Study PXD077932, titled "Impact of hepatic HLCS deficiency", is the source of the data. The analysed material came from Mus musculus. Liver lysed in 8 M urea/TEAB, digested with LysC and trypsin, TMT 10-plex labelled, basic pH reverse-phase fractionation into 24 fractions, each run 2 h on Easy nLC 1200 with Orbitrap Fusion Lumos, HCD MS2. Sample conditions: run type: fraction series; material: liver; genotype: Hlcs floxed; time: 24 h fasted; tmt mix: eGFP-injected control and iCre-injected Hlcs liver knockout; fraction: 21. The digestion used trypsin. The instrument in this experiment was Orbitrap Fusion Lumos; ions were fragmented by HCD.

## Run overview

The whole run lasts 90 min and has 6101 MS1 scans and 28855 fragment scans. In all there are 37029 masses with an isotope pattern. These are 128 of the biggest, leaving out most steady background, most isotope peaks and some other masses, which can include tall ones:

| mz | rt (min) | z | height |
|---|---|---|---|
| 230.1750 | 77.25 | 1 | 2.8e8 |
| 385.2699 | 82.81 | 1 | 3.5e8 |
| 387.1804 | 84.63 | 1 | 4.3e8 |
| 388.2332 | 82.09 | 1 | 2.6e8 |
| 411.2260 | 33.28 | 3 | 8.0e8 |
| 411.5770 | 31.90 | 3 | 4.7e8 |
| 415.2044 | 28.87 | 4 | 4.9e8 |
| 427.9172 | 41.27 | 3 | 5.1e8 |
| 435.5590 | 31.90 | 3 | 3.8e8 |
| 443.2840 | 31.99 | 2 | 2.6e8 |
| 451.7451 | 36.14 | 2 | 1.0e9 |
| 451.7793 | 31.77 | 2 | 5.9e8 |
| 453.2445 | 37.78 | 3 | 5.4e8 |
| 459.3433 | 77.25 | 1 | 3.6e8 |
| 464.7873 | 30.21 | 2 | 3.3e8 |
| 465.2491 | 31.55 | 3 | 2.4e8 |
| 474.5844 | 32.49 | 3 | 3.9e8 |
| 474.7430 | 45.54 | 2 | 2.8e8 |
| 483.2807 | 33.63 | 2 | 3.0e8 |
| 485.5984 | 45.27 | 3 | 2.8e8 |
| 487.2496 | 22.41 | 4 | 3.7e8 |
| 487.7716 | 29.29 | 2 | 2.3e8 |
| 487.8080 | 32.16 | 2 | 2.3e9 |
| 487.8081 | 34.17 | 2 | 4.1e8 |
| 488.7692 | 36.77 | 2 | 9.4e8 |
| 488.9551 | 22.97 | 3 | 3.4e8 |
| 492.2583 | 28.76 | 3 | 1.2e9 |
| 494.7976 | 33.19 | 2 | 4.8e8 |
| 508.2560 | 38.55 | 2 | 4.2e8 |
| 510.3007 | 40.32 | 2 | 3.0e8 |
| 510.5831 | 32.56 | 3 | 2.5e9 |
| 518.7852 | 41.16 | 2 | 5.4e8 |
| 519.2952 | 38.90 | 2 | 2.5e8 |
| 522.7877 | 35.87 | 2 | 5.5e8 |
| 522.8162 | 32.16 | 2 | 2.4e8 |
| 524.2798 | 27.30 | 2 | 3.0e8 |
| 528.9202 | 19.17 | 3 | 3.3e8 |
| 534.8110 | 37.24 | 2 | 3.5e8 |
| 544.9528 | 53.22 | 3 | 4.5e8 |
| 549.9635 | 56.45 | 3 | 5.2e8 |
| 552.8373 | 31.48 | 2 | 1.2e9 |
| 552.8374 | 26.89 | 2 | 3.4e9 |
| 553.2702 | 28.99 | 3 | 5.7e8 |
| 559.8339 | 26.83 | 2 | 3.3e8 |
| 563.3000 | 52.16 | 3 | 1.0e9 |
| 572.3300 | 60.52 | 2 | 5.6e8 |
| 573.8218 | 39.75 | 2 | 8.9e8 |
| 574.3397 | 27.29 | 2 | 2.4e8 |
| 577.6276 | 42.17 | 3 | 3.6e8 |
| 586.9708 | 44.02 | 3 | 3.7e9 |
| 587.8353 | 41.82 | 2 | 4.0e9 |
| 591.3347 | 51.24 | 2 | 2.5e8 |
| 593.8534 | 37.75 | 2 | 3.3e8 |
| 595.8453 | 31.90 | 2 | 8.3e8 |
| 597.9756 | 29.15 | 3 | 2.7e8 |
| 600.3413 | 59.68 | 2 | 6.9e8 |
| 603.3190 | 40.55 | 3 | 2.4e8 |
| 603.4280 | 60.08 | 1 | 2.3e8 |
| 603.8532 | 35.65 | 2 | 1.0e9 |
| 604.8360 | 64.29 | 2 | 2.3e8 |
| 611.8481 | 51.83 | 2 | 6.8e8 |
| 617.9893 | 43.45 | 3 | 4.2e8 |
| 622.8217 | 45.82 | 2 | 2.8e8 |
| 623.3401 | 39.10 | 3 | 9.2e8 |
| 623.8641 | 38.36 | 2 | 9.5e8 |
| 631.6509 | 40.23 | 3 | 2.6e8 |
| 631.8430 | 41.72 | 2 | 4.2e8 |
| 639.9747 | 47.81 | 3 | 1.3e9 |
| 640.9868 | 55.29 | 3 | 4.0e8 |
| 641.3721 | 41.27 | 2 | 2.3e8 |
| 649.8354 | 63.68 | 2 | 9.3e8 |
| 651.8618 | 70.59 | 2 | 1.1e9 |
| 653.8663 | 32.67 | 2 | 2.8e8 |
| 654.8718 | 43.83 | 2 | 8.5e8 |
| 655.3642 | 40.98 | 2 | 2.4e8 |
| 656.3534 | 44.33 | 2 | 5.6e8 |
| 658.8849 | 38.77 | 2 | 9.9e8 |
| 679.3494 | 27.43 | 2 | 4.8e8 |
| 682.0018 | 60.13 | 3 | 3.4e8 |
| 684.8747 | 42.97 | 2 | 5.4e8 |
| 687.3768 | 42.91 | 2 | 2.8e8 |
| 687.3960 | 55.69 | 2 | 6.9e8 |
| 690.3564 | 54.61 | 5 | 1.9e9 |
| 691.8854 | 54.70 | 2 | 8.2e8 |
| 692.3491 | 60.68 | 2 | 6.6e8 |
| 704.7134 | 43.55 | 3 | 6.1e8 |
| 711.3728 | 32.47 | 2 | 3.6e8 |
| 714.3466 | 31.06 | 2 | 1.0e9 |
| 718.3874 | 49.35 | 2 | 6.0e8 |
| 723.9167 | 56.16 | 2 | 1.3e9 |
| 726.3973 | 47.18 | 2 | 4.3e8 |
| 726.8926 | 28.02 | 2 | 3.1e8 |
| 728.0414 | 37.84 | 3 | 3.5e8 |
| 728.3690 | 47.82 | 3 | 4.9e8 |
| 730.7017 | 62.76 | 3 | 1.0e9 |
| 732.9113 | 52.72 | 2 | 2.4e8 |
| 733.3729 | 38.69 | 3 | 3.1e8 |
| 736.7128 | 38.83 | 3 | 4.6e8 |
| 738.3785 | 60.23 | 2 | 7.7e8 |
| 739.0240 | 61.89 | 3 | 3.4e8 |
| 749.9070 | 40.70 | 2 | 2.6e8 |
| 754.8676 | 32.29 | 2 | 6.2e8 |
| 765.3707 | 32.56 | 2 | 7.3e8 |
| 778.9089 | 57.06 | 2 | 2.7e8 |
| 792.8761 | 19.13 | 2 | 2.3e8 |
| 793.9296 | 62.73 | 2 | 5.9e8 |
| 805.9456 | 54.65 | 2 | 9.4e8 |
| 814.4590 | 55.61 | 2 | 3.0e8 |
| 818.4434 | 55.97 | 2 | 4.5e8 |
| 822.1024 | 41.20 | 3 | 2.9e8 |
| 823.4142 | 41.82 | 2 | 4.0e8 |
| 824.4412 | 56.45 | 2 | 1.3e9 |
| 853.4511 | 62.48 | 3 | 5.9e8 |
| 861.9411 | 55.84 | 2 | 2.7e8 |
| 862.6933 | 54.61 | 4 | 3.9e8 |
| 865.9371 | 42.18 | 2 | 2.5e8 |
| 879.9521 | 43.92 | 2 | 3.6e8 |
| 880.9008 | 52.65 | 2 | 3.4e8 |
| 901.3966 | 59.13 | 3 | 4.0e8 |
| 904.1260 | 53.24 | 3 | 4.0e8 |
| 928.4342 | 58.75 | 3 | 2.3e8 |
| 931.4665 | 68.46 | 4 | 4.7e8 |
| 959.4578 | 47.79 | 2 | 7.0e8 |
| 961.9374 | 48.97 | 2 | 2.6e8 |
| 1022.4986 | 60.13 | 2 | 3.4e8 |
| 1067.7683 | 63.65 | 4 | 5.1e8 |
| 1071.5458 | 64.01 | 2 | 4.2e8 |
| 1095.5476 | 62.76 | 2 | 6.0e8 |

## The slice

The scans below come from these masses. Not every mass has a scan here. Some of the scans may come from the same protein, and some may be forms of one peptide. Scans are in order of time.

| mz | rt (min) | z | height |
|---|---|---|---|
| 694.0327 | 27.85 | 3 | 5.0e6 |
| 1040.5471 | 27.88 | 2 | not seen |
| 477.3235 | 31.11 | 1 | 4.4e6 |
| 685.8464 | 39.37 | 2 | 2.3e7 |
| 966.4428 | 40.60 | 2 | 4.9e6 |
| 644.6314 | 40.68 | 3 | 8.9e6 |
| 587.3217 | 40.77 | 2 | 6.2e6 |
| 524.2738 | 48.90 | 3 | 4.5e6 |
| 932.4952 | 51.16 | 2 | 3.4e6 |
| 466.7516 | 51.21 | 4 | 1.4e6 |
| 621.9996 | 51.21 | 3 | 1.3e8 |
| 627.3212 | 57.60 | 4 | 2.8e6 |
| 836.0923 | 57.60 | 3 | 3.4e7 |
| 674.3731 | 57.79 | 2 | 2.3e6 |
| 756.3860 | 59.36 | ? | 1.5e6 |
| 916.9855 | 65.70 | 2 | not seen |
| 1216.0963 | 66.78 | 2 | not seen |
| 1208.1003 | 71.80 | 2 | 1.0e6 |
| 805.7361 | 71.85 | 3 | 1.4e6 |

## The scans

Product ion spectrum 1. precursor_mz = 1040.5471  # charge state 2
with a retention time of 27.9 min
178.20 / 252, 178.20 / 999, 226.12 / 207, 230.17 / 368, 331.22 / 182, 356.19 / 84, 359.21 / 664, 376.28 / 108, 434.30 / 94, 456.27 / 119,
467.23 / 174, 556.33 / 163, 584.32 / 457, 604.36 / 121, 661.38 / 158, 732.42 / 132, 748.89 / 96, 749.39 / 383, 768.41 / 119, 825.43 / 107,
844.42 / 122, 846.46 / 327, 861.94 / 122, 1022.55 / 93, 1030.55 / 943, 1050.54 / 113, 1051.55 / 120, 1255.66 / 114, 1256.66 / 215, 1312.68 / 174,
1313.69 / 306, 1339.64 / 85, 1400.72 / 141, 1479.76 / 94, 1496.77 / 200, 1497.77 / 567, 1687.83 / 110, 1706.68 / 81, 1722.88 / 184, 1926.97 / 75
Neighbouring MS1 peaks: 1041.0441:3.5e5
Fragment assignments: 376.28 y_1; 604.36 y_5; 661.38 y_6; 732.42 y_7; 846.46 y_9; 1030.55 y_11; 1255.66 y_13; 1312.68 y_14; 1496.77 y_16; 748.89 y_16++; 359.21 b_1; 456.27 b_2; 584.32 b_3; 768.41 b_5; 825.43 b_6; 1050.54 b_8; 331.22 a_1; 556.33 a_3; 1022.55 a_8; 226.12 PQ internal; 467.23 PQPSG internal; 230.17 tag ion; 1051.55 b_8 13C
Potential peptides: {"[TMT6plex]-EPQPSGPQPSGGAGGGGGK[TMT6plex]": 0.99}

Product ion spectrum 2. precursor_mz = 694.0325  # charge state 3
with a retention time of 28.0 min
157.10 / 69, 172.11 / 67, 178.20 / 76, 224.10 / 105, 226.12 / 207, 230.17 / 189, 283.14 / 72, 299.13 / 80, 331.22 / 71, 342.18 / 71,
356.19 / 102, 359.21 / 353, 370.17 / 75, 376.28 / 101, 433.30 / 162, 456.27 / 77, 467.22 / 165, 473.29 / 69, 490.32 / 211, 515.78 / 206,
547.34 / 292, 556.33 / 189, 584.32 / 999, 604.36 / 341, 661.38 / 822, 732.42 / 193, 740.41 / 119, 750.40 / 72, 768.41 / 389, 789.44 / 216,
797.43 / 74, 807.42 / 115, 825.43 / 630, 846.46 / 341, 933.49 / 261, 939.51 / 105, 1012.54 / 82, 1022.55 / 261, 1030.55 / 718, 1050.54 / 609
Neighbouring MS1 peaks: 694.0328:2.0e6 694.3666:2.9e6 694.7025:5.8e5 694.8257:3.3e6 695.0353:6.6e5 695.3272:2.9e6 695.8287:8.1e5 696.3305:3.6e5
Same neutral mass as scan 1, in a different charge state and at about the same time. Recurring here: that scan's b_6, b_8, y_1, y_5, y_6, y_7, y_9 and y_11.
Fragment assignments: 376.28 y_1; 433.30 y_2; 490.32 y_3; 547.34 y_4; 604.36 y_5; 661.38 y_6; 732.42 y_7; 789.44 y_8; 846.46 y_9; 933.49 y_10; 1030.55 y_11; 515.78 y_11++; 359.21 b_1; 456.27 b_2; 584.32 b_3; 768.41 b_5; 825.43 b_6; 1050.54 b_8; 473.29 y_3-NH3; 1012.54 y_11-H2O; 750.40 b_5-H2O; 807.42 b_6-H2O; 331.22 a_1; 556.33 a_3; 740.41 a_5; 797.43 a_6; 1022.55 a_8; 226.12 PQ internal; 283.14 GPQ internal; 299.13 PSGG internal; 370.17 QPSG internal; 467.22 PQPSG internal; 230.17 tag ion
Potential peptides: {"[TMT6plex]-EPQPSGPQPSGGAGGGGGK[TMT6plex]": 0.99}

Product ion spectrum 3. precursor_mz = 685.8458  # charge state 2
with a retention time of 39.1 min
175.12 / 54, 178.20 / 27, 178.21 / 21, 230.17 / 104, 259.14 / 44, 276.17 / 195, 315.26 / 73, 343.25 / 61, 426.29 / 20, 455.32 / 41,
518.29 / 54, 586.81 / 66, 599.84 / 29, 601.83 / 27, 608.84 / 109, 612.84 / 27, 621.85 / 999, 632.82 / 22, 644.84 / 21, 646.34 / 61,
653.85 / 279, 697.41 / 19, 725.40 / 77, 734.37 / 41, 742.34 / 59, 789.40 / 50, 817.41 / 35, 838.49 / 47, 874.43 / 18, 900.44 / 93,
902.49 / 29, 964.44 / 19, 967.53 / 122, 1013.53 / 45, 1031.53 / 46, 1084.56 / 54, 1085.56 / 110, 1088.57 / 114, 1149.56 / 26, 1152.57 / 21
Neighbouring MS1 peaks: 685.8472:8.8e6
Fragment assignments: 175.12 y_1; 276.17 y_2; 518.29 y_4; 734.37 y_6; 343.25 b_1; 259.14 y_2-NH3; 817.41 y_7-CH4SO; 964.44 y_8-CH4SO; 426.29 b_2-CH4SO; 789.40 b_5-CH4SO; 902.49 b_6-CH4SO; 1031.53 b_7-CH4SO; 315.26 a_1; 653.85 precursor-CH4SO++; 230.17 tag ion
Potential peptides: {"[TMT6plex]-LM[Oxidation]M[Oxidation]SELETR": 0.99}

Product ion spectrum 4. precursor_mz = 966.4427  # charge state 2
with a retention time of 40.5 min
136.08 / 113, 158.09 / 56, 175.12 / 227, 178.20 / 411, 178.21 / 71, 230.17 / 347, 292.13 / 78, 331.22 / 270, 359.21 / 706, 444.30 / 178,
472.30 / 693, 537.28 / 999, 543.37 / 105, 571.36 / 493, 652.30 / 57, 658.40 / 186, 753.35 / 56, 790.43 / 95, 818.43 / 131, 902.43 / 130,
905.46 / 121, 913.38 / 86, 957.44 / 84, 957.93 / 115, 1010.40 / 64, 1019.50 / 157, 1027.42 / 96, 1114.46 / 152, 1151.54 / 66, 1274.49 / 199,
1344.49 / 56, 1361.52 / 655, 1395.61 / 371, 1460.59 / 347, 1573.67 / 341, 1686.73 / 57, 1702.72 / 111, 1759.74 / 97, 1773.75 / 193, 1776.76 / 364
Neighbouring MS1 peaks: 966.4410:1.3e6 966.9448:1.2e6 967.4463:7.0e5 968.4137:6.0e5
Fragment assignments: 175.12 y_1; 537.28 y_4; 652.30 y_5; 753.35 y_6; 913.38 y_7; 1027.42 y_8; 1114.46 y_9; 1274.49 y_10; 1361.52 y_11; 1460.59 y_12; 1573.67 y_13; 359.21 b_1; 472.30 b_2; 571.36 b_3; 658.40 b_4; 818.43 b_5; 905.46 b_6; 1019.50 b_7; 1395.61 b_10; 1686.73 b_12; 158.09 y_1-NH3; 1010.40 y_8-NH3; 1344.49 y_11-NH3; 331.22 a_1; 444.30 a_2; 543.37 a_3; 790.43 a_5; 957.44 precursor-H2O++; 957.93 precursor-NH3++; 292.13 YQ internal; 136.08 Y immonium; 230.17 tag ion
Potential peptides: {"[TMT6plex]-ELVSC[Carbamidomethyl]SNC[Carbamidomethyl]TDYQAR": 0.99}

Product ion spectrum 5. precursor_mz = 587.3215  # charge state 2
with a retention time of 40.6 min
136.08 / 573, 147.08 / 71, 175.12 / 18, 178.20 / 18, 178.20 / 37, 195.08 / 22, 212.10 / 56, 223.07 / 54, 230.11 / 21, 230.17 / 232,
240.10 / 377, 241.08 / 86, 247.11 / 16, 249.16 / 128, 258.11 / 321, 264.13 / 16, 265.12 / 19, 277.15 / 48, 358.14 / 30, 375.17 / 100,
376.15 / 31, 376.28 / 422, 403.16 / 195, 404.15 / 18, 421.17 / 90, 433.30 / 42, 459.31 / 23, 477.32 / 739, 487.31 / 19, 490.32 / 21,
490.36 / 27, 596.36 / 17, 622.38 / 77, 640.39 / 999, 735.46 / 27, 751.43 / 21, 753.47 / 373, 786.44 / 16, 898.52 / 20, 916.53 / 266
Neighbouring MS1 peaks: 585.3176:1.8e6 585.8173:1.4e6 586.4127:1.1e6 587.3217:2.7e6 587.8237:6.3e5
Fragment assignments: 376.28 y_1; 477.32 y_2; 640.39 y_3; 753.47 y_4; 916.53 y_5; 258.11 b_2; 421.17 b_3; 459.31 y_2-H2O; 622.38 y_3-H2O; 735.46 y_4-H2O; 898.52 y_5-H2O; 240.10 b_2-H2O; 241.08 b_2-NH3; 403.16 b_3-H2O; 404.15 b_3-NH3; 230.11 a_2; 247.11 YT-H2O internal; 249.16 YL-CO internal; 265.12 YT internal; 277.15 YL internal; 136.08 Y immonium; 230.17 tag ion
Potential peptides: {"EQYLYTK[TMT6plex]": 0.99}

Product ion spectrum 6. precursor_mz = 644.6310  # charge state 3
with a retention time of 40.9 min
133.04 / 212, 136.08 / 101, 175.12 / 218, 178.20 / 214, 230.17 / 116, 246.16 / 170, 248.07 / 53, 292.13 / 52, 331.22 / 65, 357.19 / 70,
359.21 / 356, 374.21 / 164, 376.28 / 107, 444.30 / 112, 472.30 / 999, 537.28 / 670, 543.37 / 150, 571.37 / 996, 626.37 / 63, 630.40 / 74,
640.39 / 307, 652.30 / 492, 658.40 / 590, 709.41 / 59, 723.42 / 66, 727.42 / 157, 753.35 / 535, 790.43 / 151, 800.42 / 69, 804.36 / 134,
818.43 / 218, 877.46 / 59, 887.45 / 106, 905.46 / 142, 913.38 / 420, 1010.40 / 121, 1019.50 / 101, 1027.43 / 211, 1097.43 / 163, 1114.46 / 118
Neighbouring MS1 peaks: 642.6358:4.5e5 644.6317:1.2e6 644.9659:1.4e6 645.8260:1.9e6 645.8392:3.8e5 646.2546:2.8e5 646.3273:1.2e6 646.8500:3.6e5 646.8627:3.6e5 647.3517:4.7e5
The same neutral mass as scan 4, at another charge and at about the same time. Recurring here: that scan's b_7, y_1, y_4, y_5, y_6, y_7, y_8 and y_9.
Fragment assignments: 175.12 y_1; 246.16 y_2; 374.21 y_3; 537.28 y_4; 652.30 y_5; 753.35 y_6; 913.38 y_7; 1027.43 y_8; 1114.46 y_9; 359.21 b_1; 472.30 b_2; 571.37 b_3; 658.40 b_4; 818.43 b_5; 905.46 b_6; 1019.50 b_7; 357.19 y_3-NH3; 1010.40 y_8-NH3; 1097.43 y_9-NH3; 640.39 b_4-H2O; 800.42 b_5-H2O; 887.45 b_6-H2O; 331.22 a_1; 444.30 a_2; 543.37 a_3; 630.40 a_4; 790.43 a_5; 877.46 a_6; 248.07 SC[Carbamidomethyl] internal; 292.13 YQ internal; 133.04 C(cam) immonium; 136.08 Y immonium; 230.17 tag ion
Potential peptides: {"[TMT6plex]-ELVSC[Carbamidomethyl]SNC[Carbamidomethyl]TDYQAR": 0.99}

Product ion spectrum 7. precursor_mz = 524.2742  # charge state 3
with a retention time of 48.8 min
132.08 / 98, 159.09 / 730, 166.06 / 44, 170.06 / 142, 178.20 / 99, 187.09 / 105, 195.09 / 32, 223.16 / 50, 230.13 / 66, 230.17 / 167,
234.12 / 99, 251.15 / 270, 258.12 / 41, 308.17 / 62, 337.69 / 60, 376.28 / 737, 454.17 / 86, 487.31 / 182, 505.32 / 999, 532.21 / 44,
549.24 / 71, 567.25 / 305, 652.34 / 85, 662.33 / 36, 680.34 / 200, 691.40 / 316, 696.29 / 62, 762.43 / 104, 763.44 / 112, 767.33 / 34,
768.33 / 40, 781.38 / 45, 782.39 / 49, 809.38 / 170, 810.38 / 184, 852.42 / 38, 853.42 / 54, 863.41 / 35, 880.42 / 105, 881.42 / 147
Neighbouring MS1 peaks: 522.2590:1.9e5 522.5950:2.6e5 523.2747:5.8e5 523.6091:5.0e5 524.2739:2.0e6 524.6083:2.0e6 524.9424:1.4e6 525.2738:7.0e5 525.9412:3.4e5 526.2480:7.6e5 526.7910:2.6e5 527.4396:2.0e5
Fragment assignments: 376.28 y_1; 505.32 y_2; 691.40 y_3; 762.43 y_4; 251.15 b_2; 308.17 b_3; 567.25 b_6; 680.34 b_7; 809.38 b_8; 880.42 b_9; 487.31 y_2-H2O; 337.69 y_3-NH3++; 549.24 b_6-H2O; 662.33 b_7-H2O; 223.16 a_2; 652.34 a_7; 781.38 a_8; 852.42 a_9; 195.09 HG internal; 230.13 AW-CO internal; 258.12 AW internal; 159.09 W immonium; 230.17 tag ion
Potential peptides: {"LHGSGDLEAWEK[TMT6plex]": 0.99}

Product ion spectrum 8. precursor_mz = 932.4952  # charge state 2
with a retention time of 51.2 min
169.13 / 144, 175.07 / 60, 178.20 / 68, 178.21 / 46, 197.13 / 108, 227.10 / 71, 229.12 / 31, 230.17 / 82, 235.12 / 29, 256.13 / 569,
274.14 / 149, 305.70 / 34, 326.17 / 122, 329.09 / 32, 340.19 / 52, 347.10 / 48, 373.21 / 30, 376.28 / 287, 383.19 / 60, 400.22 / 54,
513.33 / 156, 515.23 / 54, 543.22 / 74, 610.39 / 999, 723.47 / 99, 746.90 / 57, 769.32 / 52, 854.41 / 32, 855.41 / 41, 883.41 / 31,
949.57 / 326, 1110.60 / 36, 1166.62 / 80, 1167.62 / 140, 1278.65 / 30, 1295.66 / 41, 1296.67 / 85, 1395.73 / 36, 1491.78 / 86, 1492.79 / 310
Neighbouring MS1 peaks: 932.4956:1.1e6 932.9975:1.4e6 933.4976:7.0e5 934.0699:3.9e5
Fragment assignments: 376.28 y_1; 513.33 y_2; 610.39 y_3; 723.47 y_4; 949.57 y_6; 1166.62 y_8; 1295.66 y_9; 1491.78 y_11; 175.07 b_2; 274.14 b_3; 373.21 b_4; 256.13 b_3-H2O; 169.13 VP-CO internal; 197.13 VP internal; 227.10 PE internal; 229.12 VE internal; 235.12 PH internal; 326.17 PVE internal; 329.09 EGC[Carbamidomethyl]-H2O internal; 340.19 PEL internal; 347.10 EGC[Carbamidomethyl] internal; 383.19 PVEG internal; 543.22 PVEGC[Carbamidomethyl] internal; 230.17 tag ion
Potential peptides: {"SSVVPVEGC[Carbamidomethyl]PELPHK[TMT6plex]": 0.99}

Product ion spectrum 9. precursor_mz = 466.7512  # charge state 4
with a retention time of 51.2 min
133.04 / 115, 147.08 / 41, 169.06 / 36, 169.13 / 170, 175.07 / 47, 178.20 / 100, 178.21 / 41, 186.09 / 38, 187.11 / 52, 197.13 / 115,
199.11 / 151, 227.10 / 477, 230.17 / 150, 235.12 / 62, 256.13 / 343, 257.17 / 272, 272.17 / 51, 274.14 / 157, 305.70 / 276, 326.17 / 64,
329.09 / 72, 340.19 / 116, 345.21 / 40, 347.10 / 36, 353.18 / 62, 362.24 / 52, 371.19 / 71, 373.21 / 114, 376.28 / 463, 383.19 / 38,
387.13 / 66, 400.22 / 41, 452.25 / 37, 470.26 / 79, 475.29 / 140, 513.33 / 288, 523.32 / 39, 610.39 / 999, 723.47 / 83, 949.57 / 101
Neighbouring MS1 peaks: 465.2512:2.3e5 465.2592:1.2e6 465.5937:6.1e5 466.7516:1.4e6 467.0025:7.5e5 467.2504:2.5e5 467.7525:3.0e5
The same neutral mass as scan 8, at another charge and at about the same time. The peaks in common include that scan's b_2, b_3, b_4, y_1, y_2, y_3, y_4 and y_6.
Fragment assignments: 376.28 y_1; 513.33 y_2; 257.17 y_2++; 610.39 y_3; 305.70 y_3++; 723.47 y_4; 362.24 y_4++; 949.57 y_6; 475.29 y_6++; 175.07 b_2; 274.14 b_3; 373.21 b_4; 470.26 b_5; 256.13 b_3-H2O; 452.25 b_5-H2O; 147.08 a_2; 345.21 a_4; 169.13 VP-CO internal; 187.11 SV internal; 197.13 VP internal; 199.11 PE-CO internal; 227.10 PE internal; 235.12 PH internal; 326.17 PVE internal; 329.09 EGC[Carbamidomethyl]-H2O internal; 340.19 PEL internal; 347.10 EGC[Carbamidomethyl] internal; 383.19 PVEG internal; 387.13 C[Carbamidomethyl]PE internal; 133.04 C(cam) immonium; 230.17 tag ion
Potential peptides: {"SSVVPVEGC[Carbamidomethyl]PELPHK[TMT6plex]": 0.99}

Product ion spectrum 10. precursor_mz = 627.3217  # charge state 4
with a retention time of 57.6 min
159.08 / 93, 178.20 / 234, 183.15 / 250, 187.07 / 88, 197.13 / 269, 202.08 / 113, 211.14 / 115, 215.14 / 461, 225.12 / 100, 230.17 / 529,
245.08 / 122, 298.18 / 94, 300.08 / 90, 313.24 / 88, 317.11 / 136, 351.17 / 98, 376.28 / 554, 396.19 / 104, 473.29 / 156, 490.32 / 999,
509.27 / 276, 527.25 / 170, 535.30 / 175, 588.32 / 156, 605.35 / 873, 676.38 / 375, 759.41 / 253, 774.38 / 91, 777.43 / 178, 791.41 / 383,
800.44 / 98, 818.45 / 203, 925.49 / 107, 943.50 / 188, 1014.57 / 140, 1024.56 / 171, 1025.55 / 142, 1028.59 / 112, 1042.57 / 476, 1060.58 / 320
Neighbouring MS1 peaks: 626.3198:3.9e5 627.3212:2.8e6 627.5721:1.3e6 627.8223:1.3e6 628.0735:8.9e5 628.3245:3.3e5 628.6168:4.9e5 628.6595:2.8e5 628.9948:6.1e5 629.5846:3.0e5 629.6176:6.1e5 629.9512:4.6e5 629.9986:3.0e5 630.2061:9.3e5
Fragment assignments: 376.28 y_1; 490.32 y_2; 605.35 y_3; 676.38 y_4; 791.41 y_5; 777.43 b_7; 1060.58 b_10; 473.29 y_2-NH3; 588.32 y_3-NH3; 774.38 y_5-NH3; 225.12 b_2-H2O; 396.19 b_4-H2O; 509.27 b_5-H2O; 759.41 b_7-H2O; 943.50 b_9-H2O; 1042.57 b_10-H2O; 215.14 a_2; 159.08 DA-CO internal; 183.15 PI-CO internal; 187.07 DA internal; 197.13 VP internal; 202.08 SN internal; 211.14 PI internal; 245.08 DE internal; 298.18 PIS internal; 317.11 SND internal; 527.25 PISND internal; 230.17 tag ion
Potential peptides: {"EIGNLLHPSVPISNDEDADNK[TMT6plex]": 0.90}

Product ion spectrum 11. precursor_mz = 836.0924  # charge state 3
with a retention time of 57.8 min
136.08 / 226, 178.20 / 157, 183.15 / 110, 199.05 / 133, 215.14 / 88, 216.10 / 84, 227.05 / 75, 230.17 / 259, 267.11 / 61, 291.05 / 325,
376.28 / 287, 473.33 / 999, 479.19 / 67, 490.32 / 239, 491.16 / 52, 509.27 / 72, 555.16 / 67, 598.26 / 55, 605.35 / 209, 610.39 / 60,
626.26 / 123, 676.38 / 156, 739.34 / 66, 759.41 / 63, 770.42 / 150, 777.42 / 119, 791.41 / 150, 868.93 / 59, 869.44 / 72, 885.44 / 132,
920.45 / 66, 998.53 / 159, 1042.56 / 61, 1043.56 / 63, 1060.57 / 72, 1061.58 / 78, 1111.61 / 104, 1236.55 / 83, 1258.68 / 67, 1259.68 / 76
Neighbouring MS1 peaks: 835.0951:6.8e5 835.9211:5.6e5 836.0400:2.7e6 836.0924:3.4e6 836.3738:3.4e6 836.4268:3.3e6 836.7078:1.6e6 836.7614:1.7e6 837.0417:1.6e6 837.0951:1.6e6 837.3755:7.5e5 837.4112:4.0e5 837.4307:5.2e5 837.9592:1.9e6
Same neutral mass as scan 10, in a different charge state and at about the same time. Shared peaks include scan 10's b_7, b_10, y_1, y_2, y_3, y_4 and y_5.
Fragment assignments: 376.28 y_1; 490.32 y_2; 605.35 y_3; 676.38 y_4; 791.41 y_5; 920.45 y_6; 1236.55 y_9; 777.42 b_7; 1060.57 b_10; 509.27 b_5-H2O; 759.41 b_7-H2O; 1042.56 b_10-H2O; 215.14 a_2; 230.17 tag ion; 1043.56 b_10-H2O 13C; 1061.58 b_10 13C
Potential peptides: {"EIGNLLHPSVPISNDEDADNK[TMT6plex]": 0.90}

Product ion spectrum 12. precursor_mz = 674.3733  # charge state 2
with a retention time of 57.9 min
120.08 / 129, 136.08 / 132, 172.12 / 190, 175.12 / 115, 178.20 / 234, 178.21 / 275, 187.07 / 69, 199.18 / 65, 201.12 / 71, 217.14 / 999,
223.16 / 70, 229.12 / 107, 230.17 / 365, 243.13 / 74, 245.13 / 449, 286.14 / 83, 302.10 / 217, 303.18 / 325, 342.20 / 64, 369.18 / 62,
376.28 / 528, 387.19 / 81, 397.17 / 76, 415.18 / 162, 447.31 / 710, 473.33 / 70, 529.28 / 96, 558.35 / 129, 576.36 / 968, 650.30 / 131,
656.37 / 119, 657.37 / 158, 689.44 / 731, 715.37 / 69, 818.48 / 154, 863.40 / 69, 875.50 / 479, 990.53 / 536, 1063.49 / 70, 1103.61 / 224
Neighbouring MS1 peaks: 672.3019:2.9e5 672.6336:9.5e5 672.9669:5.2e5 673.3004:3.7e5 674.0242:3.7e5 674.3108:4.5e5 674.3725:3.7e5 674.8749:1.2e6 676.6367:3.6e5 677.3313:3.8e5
Fragment assignments: 376.28 y_1; 447.31 y_2; 576.36 y_3; 689.44 y_4; 818.48 y_5; 875.50 y_6; 990.53 y_7; 1103.61 y_8; 245.13 b_2; 558.35 y_3-H2O; 217.14 a_2; 187.07 GE internal; 201.12 LD-CO internal; 229.12 LD internal; 243.13 EI internal; 286.14 LDG internal; 302.10 DGE internal; 342.20 LLD internal; 415.18 LDGE internal; 230.17 tag ion
Potential peptides: {"MLLDGEIEAK[TMT6plex]": 0.99}

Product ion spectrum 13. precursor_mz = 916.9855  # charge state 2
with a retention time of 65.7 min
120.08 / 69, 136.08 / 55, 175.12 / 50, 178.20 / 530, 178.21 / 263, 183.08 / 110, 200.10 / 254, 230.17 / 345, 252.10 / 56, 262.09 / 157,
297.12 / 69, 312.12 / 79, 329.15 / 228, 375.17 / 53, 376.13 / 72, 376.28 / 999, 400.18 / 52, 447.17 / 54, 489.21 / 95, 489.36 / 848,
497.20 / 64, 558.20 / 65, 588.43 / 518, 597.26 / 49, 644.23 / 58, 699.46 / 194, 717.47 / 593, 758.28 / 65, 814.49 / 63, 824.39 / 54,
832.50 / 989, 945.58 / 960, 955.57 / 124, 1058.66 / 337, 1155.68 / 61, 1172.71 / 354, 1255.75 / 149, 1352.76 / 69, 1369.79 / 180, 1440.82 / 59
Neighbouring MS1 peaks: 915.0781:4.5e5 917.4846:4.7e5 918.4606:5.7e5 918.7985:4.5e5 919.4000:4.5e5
Fragment assignments: 376.28 y_1; 489.36 y_2; 588.43 y_3; 717.47 y_4; 832.50 y_5; 945.58 y_6; 1058.66 y_7; 1172.71 y_8; 200.10 b_2; 329.15 b_3; 400.18 b_4; 699.46 y_4-H2O; 814.49 y_5-H2O; 1155.68 y_8-NH3; 1255.75 y_9-CH4SO; 1369.79 y_10-CH4SO; 1440.82 y_11-CH4SO; 183.08 b_2-NH3; 312.12 b_3-NH3; 497.20 b_5-NH3; 597.26 b_6-CH4SO; 644.23 b_6-NH3; 758.28 b_7-NH3; 824.39 b_8-CH4SO; 262.09 NM[Oxidation] internal; 375.17 M[Oxidation]NL internal; 376.13 NM[Oxidation]N internal; 447.17 ANM[Oxidation]N internal; 489.21 NM[Oxidation]NL internal; 230.17 tag ion
Potential peptides: {"AQEANM[Oxidation]NLLDEVLK[TMT6plex]": 0.99}

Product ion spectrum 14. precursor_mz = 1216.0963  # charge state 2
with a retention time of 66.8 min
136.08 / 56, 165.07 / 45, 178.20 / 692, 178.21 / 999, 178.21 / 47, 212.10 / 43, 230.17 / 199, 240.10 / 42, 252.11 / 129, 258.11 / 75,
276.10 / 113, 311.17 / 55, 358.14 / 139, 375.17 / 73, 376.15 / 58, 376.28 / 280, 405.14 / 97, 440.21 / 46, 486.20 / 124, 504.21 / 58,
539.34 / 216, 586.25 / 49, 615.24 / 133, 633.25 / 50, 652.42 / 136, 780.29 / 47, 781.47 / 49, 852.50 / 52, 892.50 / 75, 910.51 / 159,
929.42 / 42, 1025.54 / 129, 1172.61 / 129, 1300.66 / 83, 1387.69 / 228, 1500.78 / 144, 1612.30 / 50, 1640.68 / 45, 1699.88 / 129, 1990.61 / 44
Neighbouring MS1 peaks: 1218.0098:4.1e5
Fragment assignments: 376.28 y_1; 539.34 y_2; 652.42 y_3; 781.47 y_4; 910.51 y_5; 1025.54 y_6; 1172.61 y_7; 1300.66 y_8; 1387.69 y_9; 1500.78 y_10; 1699.88 y_12; 376.15 b_3; 504.21 b_4; 633.25 b_5; 892.50 y_5-H2O; 358.14 b_3-H2O; 440.21 b_4-CH4SO; 486.20 b_4-H2O; 615.24 b_5-H2O; 240.10 QE-H2O internal; 258.11 QE internal; 276.10 M[Oxidation]Q internal; 375.17 VM[Oxidation]Q internal; 405.14 M[Oxidation]QE internal; 136.08 Y immonium; 230.17 tag ion
Potential peptides: {"EVM[Oxidation]QEVAQLSQFDEELYK[TMT6plex]": 0.99}

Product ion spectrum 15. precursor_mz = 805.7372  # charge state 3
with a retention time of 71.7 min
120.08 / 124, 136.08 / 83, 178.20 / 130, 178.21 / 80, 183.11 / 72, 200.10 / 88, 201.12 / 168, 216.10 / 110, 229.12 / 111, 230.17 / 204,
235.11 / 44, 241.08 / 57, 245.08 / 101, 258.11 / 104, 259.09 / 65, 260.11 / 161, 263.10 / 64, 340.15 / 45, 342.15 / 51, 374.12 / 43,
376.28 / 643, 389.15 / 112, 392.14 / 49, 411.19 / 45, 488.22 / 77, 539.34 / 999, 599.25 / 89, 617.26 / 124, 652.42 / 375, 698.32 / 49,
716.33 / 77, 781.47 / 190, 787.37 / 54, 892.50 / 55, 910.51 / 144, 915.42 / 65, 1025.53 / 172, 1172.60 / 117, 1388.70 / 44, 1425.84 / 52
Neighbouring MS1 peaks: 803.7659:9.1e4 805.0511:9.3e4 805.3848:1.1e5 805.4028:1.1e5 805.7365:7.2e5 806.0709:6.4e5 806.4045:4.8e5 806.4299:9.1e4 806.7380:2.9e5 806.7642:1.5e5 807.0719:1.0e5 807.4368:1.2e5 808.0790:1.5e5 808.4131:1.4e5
Compared with scan 14, this peptide measures about 15.99 Da lighter. The peaks in common include that scan's y_1, y_2, y_3, y_4, y_5, y_6 and y_7. Shifted by that mass: that scan's b_4 to 488.22, b_5 to 617.26.
Fragment assignments: 376.28 y_1; 539.34 y_2; 652.42 y_3; 781.47 y_4; 910.51 y_5; 1025.53 y_6; 1172.60 y_7; 229.12 b_2; 488.22 b_4; 617.26 b_5; 716.33 b_6; 787.37 b_7; 915.42 b_8; 892.50 y_5-H2O; 342.15 b_3-H2O; 599.25 b_5-H2O; 698.32 b_6-H2O; 201.12 a_2; 200.10 AQ internal; 216.10 SQ internal; 235.11 FD-CO internal; 241.08 EE-H2O internal; 245.08 DE internal; 258.11 QE internal; 259.09 EE internal; 260.11 MQ internal; 263.10 FD internal; 374.12 DEE internal; 389.15 MQE internal; 392.14 FDE internal; 120.08 F immonium; 136.08 Y immonium; 230.17 tag ion
Potential peptides: {"EVMQEVAQLSQFDEELYK[TMT6plex]": 0.99}

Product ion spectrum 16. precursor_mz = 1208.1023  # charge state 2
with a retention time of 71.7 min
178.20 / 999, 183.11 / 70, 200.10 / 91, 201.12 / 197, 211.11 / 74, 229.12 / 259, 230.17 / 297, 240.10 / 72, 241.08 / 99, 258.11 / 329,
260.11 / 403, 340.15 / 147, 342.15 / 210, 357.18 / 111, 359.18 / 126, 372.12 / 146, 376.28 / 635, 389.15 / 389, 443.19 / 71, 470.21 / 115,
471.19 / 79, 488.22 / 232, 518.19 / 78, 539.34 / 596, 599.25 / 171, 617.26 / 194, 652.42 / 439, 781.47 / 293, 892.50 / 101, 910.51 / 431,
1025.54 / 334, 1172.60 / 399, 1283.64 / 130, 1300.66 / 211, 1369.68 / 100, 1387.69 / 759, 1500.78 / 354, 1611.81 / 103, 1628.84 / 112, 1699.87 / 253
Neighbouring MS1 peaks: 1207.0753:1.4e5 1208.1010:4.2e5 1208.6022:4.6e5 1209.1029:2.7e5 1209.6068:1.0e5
The same neutral mass as scan 15, in a different charge state and at about the same time. The peaks in common include that scan's b_5, y_1, y_2, y_3, y_4, y_5, y_6 and y_7.
Fragment assignments: 376.28 y_1; 539.34 y_2; 652.42 y_3; 781.47 y_4; 910.51 y_5; 1025.54 y_6; 1172.60 y_7; 1300.66 y_8; 1387.69 y_9; 1500.78 y_10; 1628.84 y_11; 1699.87 y_12; 229.12 b_2; 488.22 b_4; 617.26 b_5; 892.50 y_5-H2O; 1283.64 y_8-NH3; 1369.68 y_9-H2O; 1611.81 y_11-NH3; 211.11 b_2-H2O; 342.15 b_3-H2O; 470.21 b_4-H2O; 471.19 b_4-NH3; 599.25 b_5-H2O; 201.12 a_2; 200.10 AQ internal; 240.10 QE-H2O internal; 258.11 QE internal; 260.11 MQ internal; 357.18 QEV internal; 359.18 VMQ internal; 389.15 MQE internal; 230.17 tag ion
Potential peptides: {"EVMQEVAQLSQFDEELYK[TMT6plex]": 0.99}

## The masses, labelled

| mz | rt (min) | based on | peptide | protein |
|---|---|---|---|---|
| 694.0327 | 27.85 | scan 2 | [TMT6plex]-EPQPSGPQPSGGAGGGGGK[TMT6plex] | Afg3l2 |
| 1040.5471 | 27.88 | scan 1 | [TMT6plex]-EPQPSGPQPSGGAGGGGGK[TMT6plex] | Afg3l2 |
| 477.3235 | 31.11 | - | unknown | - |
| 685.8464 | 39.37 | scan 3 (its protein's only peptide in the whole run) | [TMT6plex]-LM[Oxidation]M[Oxidation]SELETR | Ak4 (rests on one peptide) |
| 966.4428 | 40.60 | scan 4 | [TMT6plex]-ELVSC[Carbamidomethyl]SNC[Carbamidomethyl]TDYQAR | Sars1 |
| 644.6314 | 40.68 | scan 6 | [TMT6plex]-ELVSC[Carbamidomethyl]SNC[Carbamidomethyl]TDYQAR | Sars1 |
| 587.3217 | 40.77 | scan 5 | EQYLYTK[TMT6plex] | Afg3l2 |
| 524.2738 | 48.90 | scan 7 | LHGSGDLEAWEK[TMT6plex] | Lap3 |
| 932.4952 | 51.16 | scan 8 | SSVVPVEGC[Carbamidomethyl]PELPHK[TMT6plex] | Aass |
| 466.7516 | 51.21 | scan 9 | SSVVPVEGC[Carbamidomethyl]PELPHK[TMT6plex] | Aass |
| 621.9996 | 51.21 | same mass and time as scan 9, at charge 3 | SSVVPVEGC[Carbamidomethyl]PELPHK[TMT6plex] | Aass |
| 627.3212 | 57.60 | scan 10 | EIGNLLHPSVPISNDEDADNK[TMT6plex] | Sars1 |
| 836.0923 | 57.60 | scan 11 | EIGNLLHPSVPISNDEDADNK[TMT6plex] | Sars1 |
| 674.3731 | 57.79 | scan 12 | MLLDGEIEAK[TMT6plex] | Aass |
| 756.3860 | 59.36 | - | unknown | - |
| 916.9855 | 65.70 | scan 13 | AQEANM[Oxidation]NLLDEVLK[TMT6plex] | Aass |
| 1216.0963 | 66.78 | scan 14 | EVM[Oxidation]QEVAQLSQFDEELYK[TMT6plex] | Sars1 |
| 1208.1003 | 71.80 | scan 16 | EVMQEVAQLSQFDEELYK[TMT6plex] | Sars1 |
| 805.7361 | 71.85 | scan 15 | EVMQEVAQLSQFDEELYK[TMT6plex] | Sars1 |

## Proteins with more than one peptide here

- Scans 1, 2 and 5: 2 peptides of Mitochondrial inner membrane m-AAA protease component AFG3L2 (Afg3l2, Q8JZQ2). These scans cover residues 98-116 and 611-617 of its 802 residues.
- Scans 4, 6, 10, 11, 14, 15 and 16: 3 peptides of Serine--tRNA ligase, cytoplasmic (Sars1, P26638). These scans cover residues 134-154, 232-249 and 391-404 of its 512 residues.
- Scans 8, 9, 12 and 13: 3 peptides of Alpha-aminoadipic semialdehyde synthase, mitochondrial (Aass, Q99K67). These scans cover residues 115-128, 334-348 and 884-893 of its 926 residues.